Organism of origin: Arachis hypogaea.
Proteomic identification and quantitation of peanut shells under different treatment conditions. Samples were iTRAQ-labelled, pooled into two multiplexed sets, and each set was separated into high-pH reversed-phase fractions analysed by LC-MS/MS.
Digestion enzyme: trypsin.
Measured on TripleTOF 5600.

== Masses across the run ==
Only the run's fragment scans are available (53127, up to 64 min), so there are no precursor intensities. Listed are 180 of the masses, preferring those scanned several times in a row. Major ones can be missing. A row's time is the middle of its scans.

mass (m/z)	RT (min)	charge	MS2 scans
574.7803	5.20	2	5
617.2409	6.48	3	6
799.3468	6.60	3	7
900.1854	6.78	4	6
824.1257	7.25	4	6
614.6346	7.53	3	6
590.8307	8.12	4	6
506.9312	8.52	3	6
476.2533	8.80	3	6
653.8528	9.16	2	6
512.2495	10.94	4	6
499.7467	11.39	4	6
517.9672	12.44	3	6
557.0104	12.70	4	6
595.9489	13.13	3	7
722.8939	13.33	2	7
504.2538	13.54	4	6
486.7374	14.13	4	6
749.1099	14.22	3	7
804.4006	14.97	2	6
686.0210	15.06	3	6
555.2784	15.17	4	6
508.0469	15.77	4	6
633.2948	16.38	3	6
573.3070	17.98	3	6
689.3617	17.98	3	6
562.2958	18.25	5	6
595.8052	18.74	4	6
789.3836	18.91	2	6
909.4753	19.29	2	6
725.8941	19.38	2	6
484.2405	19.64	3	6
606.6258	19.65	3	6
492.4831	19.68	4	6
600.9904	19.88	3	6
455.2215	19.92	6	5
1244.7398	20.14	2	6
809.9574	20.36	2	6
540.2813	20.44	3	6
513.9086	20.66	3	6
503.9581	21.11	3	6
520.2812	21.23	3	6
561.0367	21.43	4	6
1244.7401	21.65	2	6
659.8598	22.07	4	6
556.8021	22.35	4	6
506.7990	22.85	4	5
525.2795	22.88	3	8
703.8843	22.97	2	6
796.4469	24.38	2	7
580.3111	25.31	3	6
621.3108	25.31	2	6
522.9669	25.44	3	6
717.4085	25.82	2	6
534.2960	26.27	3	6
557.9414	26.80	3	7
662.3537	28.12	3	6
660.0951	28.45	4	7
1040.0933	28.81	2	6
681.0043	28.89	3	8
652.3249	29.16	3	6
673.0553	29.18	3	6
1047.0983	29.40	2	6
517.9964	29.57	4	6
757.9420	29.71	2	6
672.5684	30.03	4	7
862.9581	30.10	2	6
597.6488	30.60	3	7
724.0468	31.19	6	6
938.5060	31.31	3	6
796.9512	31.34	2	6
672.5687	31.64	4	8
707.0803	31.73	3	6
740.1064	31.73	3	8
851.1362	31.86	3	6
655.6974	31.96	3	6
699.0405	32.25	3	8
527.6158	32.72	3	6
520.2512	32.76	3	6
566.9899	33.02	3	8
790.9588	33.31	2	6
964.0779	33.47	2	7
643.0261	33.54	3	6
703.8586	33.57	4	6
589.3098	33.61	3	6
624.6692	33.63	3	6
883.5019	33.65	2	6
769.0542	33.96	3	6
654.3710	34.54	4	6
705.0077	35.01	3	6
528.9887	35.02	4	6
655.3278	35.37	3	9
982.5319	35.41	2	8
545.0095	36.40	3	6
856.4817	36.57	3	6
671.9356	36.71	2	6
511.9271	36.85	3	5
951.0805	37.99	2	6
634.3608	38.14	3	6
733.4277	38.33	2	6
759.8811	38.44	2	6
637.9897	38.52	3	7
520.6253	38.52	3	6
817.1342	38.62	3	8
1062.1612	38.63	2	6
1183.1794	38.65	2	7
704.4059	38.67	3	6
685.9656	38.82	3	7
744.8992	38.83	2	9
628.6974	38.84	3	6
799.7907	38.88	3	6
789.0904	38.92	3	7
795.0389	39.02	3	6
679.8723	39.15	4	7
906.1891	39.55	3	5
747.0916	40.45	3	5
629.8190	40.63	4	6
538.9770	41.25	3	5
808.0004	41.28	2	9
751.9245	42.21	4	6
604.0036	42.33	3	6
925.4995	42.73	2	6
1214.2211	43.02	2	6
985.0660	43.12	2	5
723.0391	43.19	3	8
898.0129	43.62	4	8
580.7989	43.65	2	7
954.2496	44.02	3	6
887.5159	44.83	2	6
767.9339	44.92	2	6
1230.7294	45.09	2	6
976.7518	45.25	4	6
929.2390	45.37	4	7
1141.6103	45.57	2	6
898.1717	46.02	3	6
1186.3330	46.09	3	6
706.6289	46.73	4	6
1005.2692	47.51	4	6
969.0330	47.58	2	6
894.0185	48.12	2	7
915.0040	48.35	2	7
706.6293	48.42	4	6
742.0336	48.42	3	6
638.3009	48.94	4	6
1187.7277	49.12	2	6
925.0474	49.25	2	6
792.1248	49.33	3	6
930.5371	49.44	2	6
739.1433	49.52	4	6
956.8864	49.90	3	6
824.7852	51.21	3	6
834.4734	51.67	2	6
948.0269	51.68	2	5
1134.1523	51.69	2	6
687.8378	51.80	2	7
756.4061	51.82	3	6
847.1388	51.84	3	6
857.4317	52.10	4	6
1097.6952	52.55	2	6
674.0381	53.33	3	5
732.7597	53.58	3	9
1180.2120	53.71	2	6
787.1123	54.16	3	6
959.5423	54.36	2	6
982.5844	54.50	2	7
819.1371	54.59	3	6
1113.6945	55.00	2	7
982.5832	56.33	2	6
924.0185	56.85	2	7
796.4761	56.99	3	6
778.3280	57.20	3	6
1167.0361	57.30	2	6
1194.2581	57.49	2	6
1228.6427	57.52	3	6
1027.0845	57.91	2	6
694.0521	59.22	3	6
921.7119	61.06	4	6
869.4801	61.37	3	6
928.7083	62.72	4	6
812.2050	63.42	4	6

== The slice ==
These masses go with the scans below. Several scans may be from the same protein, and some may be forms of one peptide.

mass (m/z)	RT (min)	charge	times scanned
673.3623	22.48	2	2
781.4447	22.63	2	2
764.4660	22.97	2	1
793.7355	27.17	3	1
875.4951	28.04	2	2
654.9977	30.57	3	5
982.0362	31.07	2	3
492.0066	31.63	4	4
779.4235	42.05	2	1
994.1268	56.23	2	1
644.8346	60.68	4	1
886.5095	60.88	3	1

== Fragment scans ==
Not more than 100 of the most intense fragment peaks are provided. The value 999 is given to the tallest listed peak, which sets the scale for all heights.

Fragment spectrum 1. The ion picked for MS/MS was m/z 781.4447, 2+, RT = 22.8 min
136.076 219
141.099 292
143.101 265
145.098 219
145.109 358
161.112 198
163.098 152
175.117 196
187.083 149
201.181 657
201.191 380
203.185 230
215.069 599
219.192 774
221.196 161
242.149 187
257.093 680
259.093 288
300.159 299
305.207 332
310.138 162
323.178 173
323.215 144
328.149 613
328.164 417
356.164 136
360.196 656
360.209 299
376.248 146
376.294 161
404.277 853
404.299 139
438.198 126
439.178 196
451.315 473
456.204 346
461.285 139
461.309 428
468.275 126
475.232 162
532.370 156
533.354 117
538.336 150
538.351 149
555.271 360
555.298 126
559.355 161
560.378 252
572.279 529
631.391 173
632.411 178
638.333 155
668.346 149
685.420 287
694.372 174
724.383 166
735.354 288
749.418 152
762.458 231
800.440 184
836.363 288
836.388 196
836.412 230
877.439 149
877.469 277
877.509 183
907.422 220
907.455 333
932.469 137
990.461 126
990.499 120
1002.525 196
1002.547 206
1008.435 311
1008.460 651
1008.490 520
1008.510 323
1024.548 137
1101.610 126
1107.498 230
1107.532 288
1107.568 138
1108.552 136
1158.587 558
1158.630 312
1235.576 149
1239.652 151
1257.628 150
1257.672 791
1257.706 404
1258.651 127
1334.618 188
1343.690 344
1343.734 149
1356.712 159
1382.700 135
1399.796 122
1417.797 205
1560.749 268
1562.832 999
Marked peaks: y1 451.315 | y2 538.351 | y3 685.420 | y4 800.440 | y6 1002.525 | y7 1101.610 | y8 1158.630 | b1 404.277 | b2 461.309 | b3 560.378 | b5 762.458 | b6 877.469 | b7 1024.548 | a3 532.370
Top candidate: (itraq8)-VGVAMDFSK(itraq8)
Conf.: probable, 90%

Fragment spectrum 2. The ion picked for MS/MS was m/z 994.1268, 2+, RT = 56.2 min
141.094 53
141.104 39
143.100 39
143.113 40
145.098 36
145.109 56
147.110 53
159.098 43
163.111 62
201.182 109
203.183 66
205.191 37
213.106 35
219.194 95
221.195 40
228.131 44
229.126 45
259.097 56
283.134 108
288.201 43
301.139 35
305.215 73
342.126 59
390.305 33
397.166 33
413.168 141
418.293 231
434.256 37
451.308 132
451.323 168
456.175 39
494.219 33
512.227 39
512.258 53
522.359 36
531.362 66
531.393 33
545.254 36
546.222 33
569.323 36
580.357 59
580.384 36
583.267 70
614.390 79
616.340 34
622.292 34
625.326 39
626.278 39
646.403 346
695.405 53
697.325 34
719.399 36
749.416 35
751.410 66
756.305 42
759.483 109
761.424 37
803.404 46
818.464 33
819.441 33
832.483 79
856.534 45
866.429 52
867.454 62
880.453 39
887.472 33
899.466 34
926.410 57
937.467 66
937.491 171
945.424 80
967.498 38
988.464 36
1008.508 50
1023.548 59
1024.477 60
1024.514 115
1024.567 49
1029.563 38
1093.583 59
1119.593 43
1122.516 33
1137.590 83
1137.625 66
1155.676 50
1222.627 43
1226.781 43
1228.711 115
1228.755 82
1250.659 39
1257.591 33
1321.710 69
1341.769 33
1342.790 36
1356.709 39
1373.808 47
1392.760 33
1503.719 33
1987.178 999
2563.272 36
Marked peaks: y1 451.323 | y2 614.390 | y4 832.483 | y8 1228.711 | b1 418.293 | b3 646.403 | b4 759.483 | b5 856.534 | b9 1226.781 | b10 1373.808 | a1 390.305
Top candidate: (itraq8)-LLDLPLSVAFYK(itraq8)
Conf.: confident, 99%

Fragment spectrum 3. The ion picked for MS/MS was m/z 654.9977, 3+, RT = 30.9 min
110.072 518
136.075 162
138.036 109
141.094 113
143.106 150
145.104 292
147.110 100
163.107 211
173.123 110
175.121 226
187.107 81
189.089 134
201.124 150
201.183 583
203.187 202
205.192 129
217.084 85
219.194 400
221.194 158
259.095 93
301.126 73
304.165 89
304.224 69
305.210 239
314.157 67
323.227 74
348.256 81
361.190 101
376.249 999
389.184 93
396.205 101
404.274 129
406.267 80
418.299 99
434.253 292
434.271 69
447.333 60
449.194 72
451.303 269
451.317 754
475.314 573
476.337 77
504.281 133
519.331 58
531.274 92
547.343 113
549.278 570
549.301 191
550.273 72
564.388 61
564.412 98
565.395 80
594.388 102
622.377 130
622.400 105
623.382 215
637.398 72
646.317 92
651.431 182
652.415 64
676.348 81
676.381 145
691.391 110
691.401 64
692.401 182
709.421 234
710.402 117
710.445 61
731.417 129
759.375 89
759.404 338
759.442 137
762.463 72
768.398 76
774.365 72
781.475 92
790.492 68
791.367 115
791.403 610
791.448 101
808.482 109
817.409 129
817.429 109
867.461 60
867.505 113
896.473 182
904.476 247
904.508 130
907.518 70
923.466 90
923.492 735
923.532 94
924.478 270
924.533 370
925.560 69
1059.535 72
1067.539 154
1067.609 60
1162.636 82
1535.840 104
Marked peaks: y1 175.121 | y2 304.165 | y7 791.403 | y7^2 396.205 | y8 904.476 | y9 1067.539 | b1 434.253 | b2 549.278 | b4 759.404 | b5 896.473 | b6 1059.535 | y6-18 676.348 | y7-17 774.365 | b2-18 531.274 | a1 406.267 | a4 731.417 | immonium H 110.072 | immonium Y 136.075 | tag ion 305.210
Top candidate: (itraq8)-EDPLHYLPSGFVER
Conf.: confident, 99%

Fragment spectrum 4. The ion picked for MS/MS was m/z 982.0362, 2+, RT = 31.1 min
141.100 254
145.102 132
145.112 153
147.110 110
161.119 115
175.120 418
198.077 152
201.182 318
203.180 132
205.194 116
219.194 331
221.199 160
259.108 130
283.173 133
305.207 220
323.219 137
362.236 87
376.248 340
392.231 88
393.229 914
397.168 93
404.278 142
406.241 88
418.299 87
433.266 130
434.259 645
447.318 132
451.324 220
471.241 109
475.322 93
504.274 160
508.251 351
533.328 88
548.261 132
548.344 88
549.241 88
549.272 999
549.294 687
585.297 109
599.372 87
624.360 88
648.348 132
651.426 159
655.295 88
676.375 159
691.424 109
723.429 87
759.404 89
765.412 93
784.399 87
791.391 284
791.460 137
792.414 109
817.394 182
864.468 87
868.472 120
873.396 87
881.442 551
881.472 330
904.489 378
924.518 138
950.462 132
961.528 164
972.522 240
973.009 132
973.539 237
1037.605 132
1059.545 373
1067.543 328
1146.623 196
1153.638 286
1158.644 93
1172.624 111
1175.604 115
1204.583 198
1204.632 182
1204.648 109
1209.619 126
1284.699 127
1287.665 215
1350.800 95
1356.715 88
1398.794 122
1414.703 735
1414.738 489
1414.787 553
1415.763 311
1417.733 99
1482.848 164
Same neutral mass as scan 3, at another charge and at about the same time. The peaks in common include that scan's b1, b2, b4, b6, y1, y7, y8 and y9.
Marked peaks: y1 175.120 | y7 791.391 | y8 904.489 | y9 1067.543 | y10 1204.632 | y12 1414.738 | b1 434.259 | b2 549.272 | b4 759.404 | b6 1059.545 | b7 1172.624 | b9 1356.715 | precursor-18^2 973.009
Top candidate: (itraq8)-EDPLHYLPSGFVER
Conf.: confident, 99%

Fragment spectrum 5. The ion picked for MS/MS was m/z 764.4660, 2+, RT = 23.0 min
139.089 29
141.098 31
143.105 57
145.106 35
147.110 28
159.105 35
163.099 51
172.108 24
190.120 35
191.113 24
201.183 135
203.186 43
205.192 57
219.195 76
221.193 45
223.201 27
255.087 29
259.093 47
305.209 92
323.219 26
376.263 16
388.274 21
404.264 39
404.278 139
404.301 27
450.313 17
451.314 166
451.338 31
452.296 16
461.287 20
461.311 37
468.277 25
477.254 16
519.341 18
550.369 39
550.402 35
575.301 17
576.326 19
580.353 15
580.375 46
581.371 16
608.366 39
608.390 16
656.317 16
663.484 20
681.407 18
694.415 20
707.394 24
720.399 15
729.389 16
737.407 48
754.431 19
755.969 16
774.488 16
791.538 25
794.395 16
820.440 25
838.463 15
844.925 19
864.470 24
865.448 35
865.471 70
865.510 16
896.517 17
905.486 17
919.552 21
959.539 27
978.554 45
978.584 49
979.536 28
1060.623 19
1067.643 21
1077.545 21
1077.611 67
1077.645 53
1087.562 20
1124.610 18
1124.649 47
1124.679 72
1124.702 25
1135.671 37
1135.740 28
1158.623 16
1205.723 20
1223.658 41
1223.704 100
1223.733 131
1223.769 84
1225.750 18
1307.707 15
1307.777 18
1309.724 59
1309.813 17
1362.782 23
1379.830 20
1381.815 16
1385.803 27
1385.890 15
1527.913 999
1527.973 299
Marked peaks: y1 451.314 | y4 791.538 | y6 1067.643 | y7 1124.649 | b1 404.278 | b2 461.311 | b3 608.366 | b4 737.407 | b5 865.471 | b6 978.554 | b7 1077.611 | y4-17 774.488 | a3 580.375 | precursor-17^2 755.969 | tag ion 305.209
Top candidate: (itraq8)-VGFEQLVK(itraq8)
Conf.: confident, 99%

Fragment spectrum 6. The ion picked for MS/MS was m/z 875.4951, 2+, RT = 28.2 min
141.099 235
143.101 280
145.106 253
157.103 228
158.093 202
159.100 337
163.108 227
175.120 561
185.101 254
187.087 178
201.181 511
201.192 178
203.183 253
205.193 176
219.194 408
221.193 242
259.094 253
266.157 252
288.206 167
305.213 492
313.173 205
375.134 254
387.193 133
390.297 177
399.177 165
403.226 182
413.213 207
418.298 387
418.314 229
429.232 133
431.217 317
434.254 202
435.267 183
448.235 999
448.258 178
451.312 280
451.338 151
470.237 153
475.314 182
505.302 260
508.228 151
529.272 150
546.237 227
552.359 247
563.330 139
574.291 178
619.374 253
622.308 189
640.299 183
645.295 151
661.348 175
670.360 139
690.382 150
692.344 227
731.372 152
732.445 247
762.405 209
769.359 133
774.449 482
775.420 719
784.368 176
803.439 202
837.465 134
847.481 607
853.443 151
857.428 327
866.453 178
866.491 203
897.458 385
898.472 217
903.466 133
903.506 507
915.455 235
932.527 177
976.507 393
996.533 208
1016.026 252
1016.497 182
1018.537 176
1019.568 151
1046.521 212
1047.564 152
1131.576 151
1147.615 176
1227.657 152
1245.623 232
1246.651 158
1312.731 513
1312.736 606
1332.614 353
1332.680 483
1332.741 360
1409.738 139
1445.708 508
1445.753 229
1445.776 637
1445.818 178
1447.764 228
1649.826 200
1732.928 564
Marked peaks: y1 175.120 | y8 774.449 | y9 903.506 | y12 1245.623 | y13 1332.680 | b1 418.298 | b3 619.374 | b4 732.445 | b5 847.481 | b6 976.507 | y1-17 158.093 | y4-17 387.193 | y12-18 1227.657 | a1 390.297 | precursor-18^2 866.491 | tag ion 305.213
Top candidate: (itraq8)-LSNLDELGVTTGAR
Conf.: confident, 98%

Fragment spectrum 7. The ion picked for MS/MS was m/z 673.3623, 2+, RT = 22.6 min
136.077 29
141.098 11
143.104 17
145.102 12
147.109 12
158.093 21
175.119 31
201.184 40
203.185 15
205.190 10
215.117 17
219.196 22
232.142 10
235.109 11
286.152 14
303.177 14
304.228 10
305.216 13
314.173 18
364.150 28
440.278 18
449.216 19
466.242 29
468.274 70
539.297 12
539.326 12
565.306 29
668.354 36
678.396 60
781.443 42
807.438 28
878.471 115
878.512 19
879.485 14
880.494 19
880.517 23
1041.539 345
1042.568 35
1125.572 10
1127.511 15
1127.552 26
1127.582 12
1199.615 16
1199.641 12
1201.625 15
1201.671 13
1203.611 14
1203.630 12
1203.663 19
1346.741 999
Marked peaks: y1 175.119 | y2 232.142 | y3 303.177 | y4 466.242 | y5 565.306 | y6 678.396 | y7 807.438 | y8 878.471 | b1 468.274 | b3 668.354 | b4 781.443 | b5 880.517 | y1-17 158.093 | y2-17 215.117 | y3-17 286.152 | y4-17 449.216 | a1 440.278 | internal-AEL 314.173 | immonium Y 136.077 | tag ion 305.216
Top candidate: (itraq8)-YAELVYAGR
Conf.: confident, 99%

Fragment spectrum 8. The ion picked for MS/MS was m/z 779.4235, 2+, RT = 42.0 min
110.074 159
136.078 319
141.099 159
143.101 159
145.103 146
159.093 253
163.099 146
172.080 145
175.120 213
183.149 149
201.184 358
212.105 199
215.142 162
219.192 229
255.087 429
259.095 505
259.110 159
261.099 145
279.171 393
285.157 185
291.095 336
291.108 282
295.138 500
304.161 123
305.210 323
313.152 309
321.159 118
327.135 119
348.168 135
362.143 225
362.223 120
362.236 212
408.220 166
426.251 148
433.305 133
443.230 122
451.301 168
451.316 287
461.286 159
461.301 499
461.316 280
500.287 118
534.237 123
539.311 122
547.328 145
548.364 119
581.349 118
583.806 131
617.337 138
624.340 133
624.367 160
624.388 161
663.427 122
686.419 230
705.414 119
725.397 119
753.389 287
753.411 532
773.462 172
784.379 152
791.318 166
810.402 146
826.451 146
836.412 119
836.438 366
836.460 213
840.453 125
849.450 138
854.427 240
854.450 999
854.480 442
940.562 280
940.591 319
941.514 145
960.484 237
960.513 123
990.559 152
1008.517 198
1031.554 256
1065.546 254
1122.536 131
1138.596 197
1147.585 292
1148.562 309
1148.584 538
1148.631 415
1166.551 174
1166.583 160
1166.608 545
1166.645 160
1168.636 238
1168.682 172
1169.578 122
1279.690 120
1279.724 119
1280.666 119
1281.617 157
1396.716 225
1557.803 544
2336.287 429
Marked peaks: y2 279.171 | b1 362.236 | b2 461.301 | b3 624.367 | b4 753.411 | b5 854.450 | b7 1008.517 | b8 1065.546 | b9 1166.608 | b10 1279.690 | b5-18 836.438 | b9-18 1148.584 | a2 433.305 | internal-PGG 212.105 | internal-TPGG 313.152 | immonium Y 136.078
Top candidate: (itraq8)-GVYETPGGTILF
Conf.: confident, 99%

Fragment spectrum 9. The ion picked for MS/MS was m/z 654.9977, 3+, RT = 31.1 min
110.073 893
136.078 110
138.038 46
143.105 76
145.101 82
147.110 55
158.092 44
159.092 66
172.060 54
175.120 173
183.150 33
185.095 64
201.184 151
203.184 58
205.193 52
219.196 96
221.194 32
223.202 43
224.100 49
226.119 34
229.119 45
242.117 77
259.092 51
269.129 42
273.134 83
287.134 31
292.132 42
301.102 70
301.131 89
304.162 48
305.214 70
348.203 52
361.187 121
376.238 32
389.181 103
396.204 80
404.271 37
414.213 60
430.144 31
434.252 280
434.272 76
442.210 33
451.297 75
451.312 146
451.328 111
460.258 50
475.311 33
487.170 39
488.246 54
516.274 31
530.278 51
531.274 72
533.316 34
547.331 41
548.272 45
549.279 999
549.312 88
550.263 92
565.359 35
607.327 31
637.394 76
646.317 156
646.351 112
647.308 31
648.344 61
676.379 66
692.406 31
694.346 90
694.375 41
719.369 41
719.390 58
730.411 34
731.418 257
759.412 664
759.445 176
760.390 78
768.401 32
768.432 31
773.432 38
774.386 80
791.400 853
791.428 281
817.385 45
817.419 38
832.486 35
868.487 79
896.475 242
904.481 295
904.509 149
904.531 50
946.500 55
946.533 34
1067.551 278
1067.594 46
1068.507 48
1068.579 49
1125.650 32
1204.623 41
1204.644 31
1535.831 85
The same precursor as scan 3 and at about the same time. Recurring here: that scan's b4, b5, y1, y2, y7, y7^2, y8 and y9.
Marked peaks: y1 175.120 | y2 304.162 | y5 607.327 | y6 694.346 | y7 791.400 | y7^2 396.204 | y8 904.481 | y9 1067.551 | y10 1204.623 | b1 434.252 | b2 549.279 | b4 759.412 | b5 896.475 | b6^2 530.278 | y1-17 158.092 | y2-17 287.134 | y7-17 774.386 | b2-18 531.274 | a4 731.418 | internal-VE 229.119 | internal-PLH 348.203 | internal-PSGF 389.181 | internal-LHY 414.213 | internal-PSGFV 488.246 | immonium H 110.073 | immonium Y 136.078 | tag ion 305.214
Top candidate: (itraq8)-EDPLHYLPSGFVER
Conf.: confident, 99%

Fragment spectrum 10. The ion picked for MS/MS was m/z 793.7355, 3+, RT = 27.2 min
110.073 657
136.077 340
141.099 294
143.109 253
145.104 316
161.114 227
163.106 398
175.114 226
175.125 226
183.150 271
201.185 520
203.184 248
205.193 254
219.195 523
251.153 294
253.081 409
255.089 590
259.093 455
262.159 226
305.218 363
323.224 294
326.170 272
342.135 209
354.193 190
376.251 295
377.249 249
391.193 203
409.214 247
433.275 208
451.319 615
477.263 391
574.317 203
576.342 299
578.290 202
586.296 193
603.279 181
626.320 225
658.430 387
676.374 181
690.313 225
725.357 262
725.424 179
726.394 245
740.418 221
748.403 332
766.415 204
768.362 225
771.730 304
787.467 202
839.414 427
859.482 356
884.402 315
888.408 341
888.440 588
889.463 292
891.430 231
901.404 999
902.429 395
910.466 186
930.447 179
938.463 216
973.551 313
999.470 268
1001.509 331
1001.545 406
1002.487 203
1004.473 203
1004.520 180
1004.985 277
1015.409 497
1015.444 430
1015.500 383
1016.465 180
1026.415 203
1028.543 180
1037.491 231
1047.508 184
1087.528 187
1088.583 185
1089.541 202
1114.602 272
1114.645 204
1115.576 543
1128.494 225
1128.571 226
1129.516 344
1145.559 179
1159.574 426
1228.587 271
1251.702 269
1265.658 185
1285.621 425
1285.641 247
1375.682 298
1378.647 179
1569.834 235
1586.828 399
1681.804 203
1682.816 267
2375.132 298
Marked peaks: y3 391.193 | y5 603.279 | y6 690.313 | y8 901.404 | y9 1015.444 | y12 1378.647 | b2 477.263 | b5 888.440 | b6 1001.509 | b7 1114.602 | immonium H 110.073 | immonium Y 136.077
Top candidate: (itraq8)-GDTFYIIHINPNSPDESR
Conf.: confident, 99%

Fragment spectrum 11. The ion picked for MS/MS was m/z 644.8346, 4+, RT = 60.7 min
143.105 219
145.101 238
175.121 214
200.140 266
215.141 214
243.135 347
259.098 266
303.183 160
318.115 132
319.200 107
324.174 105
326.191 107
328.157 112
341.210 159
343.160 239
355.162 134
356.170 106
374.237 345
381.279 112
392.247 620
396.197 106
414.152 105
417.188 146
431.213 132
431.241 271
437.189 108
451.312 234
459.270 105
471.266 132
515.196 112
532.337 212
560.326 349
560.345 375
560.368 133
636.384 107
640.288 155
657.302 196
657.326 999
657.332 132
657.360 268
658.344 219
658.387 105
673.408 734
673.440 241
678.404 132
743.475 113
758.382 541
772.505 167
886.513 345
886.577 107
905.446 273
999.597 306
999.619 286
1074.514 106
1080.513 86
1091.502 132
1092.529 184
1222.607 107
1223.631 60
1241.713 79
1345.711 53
Marked peaks: y1 175.121 | y2 303.183 | y3 431.241 | y5 657.332 | y6 758.382 | y7 905.446 | y9 1091.502 | b1 392.247 | b3 560.326 | b4 673.408 | b6 886.513 | b7 999.619 | a3 532.337 | internal-MGE 318.115 | internal-PEQ 355.162
Top candidate: (itraq8)-SPAIVNLLEIMGEFTPEQQR
Conf.: confident, 99%

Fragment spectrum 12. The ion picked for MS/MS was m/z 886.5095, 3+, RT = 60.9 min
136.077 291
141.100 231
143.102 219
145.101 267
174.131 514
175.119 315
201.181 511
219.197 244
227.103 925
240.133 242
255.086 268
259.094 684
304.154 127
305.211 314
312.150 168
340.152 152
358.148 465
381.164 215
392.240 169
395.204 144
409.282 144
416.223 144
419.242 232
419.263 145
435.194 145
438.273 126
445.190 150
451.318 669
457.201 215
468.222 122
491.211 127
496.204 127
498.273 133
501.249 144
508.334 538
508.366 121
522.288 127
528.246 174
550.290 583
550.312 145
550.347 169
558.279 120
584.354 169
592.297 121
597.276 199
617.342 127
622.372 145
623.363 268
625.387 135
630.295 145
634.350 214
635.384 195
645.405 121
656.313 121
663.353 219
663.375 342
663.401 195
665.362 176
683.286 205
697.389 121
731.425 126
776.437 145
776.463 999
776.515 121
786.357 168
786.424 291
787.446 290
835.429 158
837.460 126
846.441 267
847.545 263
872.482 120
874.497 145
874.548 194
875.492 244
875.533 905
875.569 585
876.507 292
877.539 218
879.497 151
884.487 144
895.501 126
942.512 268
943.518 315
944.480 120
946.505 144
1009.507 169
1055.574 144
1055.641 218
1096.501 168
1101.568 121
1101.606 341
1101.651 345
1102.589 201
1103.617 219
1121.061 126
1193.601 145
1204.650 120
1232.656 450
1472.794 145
Marked peaks: y1 451.318 | y2 508.334 | y3 623.363 | y4 786.424 | y6 942.512 | b1 419.263 | b2 550.290 | b3 663.375 | b4 776.463 | b5 875.533 | b7 1101.606 | b8 1232.656 | b11-17 1472.794 | a2 522.288 | a3 635.384 | internal-PEMIG 528.246 | immonium Y 136.077 | tag ion 305.211 | y6+i 943.518
Top candidate: (itraq8)-NMIIVPEMIGSIIGVYN(deam)GK(itraq8)
Conf.: probable, 90%

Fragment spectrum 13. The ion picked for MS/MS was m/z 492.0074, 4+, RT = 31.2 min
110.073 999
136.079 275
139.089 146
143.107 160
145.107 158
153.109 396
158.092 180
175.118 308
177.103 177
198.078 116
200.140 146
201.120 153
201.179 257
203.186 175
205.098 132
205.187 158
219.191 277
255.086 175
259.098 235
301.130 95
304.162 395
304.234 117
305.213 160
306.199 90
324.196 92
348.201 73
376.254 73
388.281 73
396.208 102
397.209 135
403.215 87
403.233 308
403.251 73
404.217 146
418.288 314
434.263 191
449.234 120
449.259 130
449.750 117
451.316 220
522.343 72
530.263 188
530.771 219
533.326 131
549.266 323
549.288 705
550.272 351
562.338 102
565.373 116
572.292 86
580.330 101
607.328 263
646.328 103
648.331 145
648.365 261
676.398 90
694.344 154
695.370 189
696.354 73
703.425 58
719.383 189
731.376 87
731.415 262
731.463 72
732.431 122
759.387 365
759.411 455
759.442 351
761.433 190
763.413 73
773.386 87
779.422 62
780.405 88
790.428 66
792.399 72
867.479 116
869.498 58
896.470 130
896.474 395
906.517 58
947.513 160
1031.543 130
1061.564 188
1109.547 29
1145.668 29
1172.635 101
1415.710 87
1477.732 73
Marked peaks: y1 175.118 | y2 304.162 | y3 403.233 | y5 607.328 | y6 694.344 | y7^2 396.208 | b1 434.263 | b2 549.288 | b3 646.328 | b4 759.411 | b5 896.474 | b7 1172.635 | y1-17 158.092 | y7-18 773.386 | internal-PLH 348.201 | immonium H 110.073 | immonium Y 136.079 | tag ion 305.213
Top candidate: (itraq8)-EDPLHYLPSGFVER picked at isotope +2
Conf.: confident, 99%

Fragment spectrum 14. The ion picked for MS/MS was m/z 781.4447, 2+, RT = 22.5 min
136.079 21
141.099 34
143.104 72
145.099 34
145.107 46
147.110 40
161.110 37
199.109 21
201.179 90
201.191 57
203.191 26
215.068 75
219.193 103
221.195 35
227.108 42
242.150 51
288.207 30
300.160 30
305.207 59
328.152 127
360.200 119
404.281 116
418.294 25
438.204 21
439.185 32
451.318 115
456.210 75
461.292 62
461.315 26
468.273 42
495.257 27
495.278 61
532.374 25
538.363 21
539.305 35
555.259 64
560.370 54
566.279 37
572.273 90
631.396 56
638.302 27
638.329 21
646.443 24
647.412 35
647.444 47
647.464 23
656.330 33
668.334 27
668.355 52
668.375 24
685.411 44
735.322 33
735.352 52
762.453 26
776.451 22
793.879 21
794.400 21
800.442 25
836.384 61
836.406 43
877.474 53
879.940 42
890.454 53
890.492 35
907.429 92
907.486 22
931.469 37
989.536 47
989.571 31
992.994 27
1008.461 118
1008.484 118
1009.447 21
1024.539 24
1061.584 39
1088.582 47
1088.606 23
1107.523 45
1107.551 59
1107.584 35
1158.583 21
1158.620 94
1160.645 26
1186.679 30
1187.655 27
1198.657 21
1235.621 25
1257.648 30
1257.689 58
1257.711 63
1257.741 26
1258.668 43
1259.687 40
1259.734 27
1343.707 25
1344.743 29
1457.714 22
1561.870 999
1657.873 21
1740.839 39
The same precursor as scan 1 and at about the same time. The peaks in common include scan 1's b3, b5, b6, b7, y1, y3, y4 and y8.
Marked peaks: y1 451.318 | y3 685.411 | y4 800.442 | y5 931.469 | y8 1158.620 | b1 404.281 | b3 560.370 | b4 631.396 | b5 762.453 | b6 877.474 | b7 1024.539 | a3 532.374
Top candidate: (itraq8)-VGVAMDFSK(itraq8)
Conf.: probable, 90%

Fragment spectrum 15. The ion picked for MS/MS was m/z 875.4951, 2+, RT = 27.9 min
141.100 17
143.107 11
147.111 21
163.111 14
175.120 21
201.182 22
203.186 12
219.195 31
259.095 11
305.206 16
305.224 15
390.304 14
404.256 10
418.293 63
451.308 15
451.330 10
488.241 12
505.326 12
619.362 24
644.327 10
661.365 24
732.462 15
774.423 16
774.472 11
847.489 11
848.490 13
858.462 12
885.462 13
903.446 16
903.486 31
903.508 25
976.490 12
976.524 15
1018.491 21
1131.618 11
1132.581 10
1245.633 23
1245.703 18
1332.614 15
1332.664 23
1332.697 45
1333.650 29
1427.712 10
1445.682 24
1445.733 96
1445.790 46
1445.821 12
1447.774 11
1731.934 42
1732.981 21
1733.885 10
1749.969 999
Same precursor as scan 6 and at about the same time. Recurring here: that scan's b3, b4, b5, b6, y1, y9, y12 and y13.
Marked peaks: y1 175.120 | y7 661.365 | y9 903.486 | y11 1131.618 | y12 1245.633 | y13 1332.664 | b1 418.293 | b2 505.326 | b3 619.362 | b4 732.462 | b5 847.489 | b6 976.524 | b9 1245.703 | b11 1447.774 | y5-17 488.241 | y7-17 644.327 | y9-18 885.462 | a1 390.304 | precursor 1749.969
Top candidate: (itraq8)-LSNLDELGVTTGAR
Conf.: confident, 99%

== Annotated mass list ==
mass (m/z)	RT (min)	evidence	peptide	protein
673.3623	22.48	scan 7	(itraq8)-YAELVYAGR	argininosuccinate synthase (A0A444ZK96)
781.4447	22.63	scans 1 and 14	(itraq8)-VGVAMDFSK(itraq8)	UspA domain-containing protein (A0A445DFY6)
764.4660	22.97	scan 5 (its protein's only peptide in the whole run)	(itraq8)-VGFEQLVK(itraq8)	GDP-mannose 4,6-dehydratase (A0A444WR57) (rests on one peptide)
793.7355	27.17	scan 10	(itraq8)-GDTFYIIHINPNSPDESR	UspA domain-containing protein (A0A445DFY6)
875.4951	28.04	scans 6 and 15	(itraq8)-LSNLDELGVTTGAR	HECT-type E3 ubiquitin transferase (A0A445E3E8)
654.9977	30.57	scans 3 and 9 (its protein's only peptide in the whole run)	(itraq8)-EDPLHYLPSGFVER	Glycosyltransferase (A0A445EH98) (rests on one peptide)
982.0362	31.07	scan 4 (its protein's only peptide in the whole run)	(itraq8)-EDPLHYLPSGFVER	Glycosyltransferase (A0A445EH98) (rests on one peptide)
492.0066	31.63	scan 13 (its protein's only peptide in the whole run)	(itraq8)-EDPLHYLPSGFVER picked at isotope +2	Glycosyltransferase (A0A445EH98) (rests on one peptide)
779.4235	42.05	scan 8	(itraq8)-GVYETPGGTILF	argininosuccinate synthase (A0A444ZK96)
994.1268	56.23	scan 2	(itraq8)-LLDLPLSVAFYK(itraq8)	HECT-type E3 ubiquitin transferase (A0A445E3E8)
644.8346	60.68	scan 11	(itraq8)-SPAIVNLLEIMGEFTPEQQR	HECT-type E3 ubiquitin transferase (A0A445E3E8)
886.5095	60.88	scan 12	(itraq8)-NMIIVPEMIGSIIGVYN(deam)GK(itraq8)	Protein FAR1-RELATED SEQUENCE (A0A445CKC1)

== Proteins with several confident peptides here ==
- Scans 1, 10 and 14: 2 peptides of UspA domain-containing protein (Ahy_A04g019444, A0A445DFY6). These scans cover residues 7-15 and 32-49 of its 163 residues.
- Scans 2, 6, 11 and 15: 3 peptides of HECT-type E3 ubiquitin transferase (Ahy_A03g016420, A0A445E3E8). These scans cover residues 1476-1489, 1722-1733 and 1893-1912 of its 2003 residues.
- Scans 7 and 8: 2 peptides of argininosuccinate synthase (Ahy_B04g071220, A0A444ZK96). These scans cover residues 357-368 and 394-402 of its 486 residues.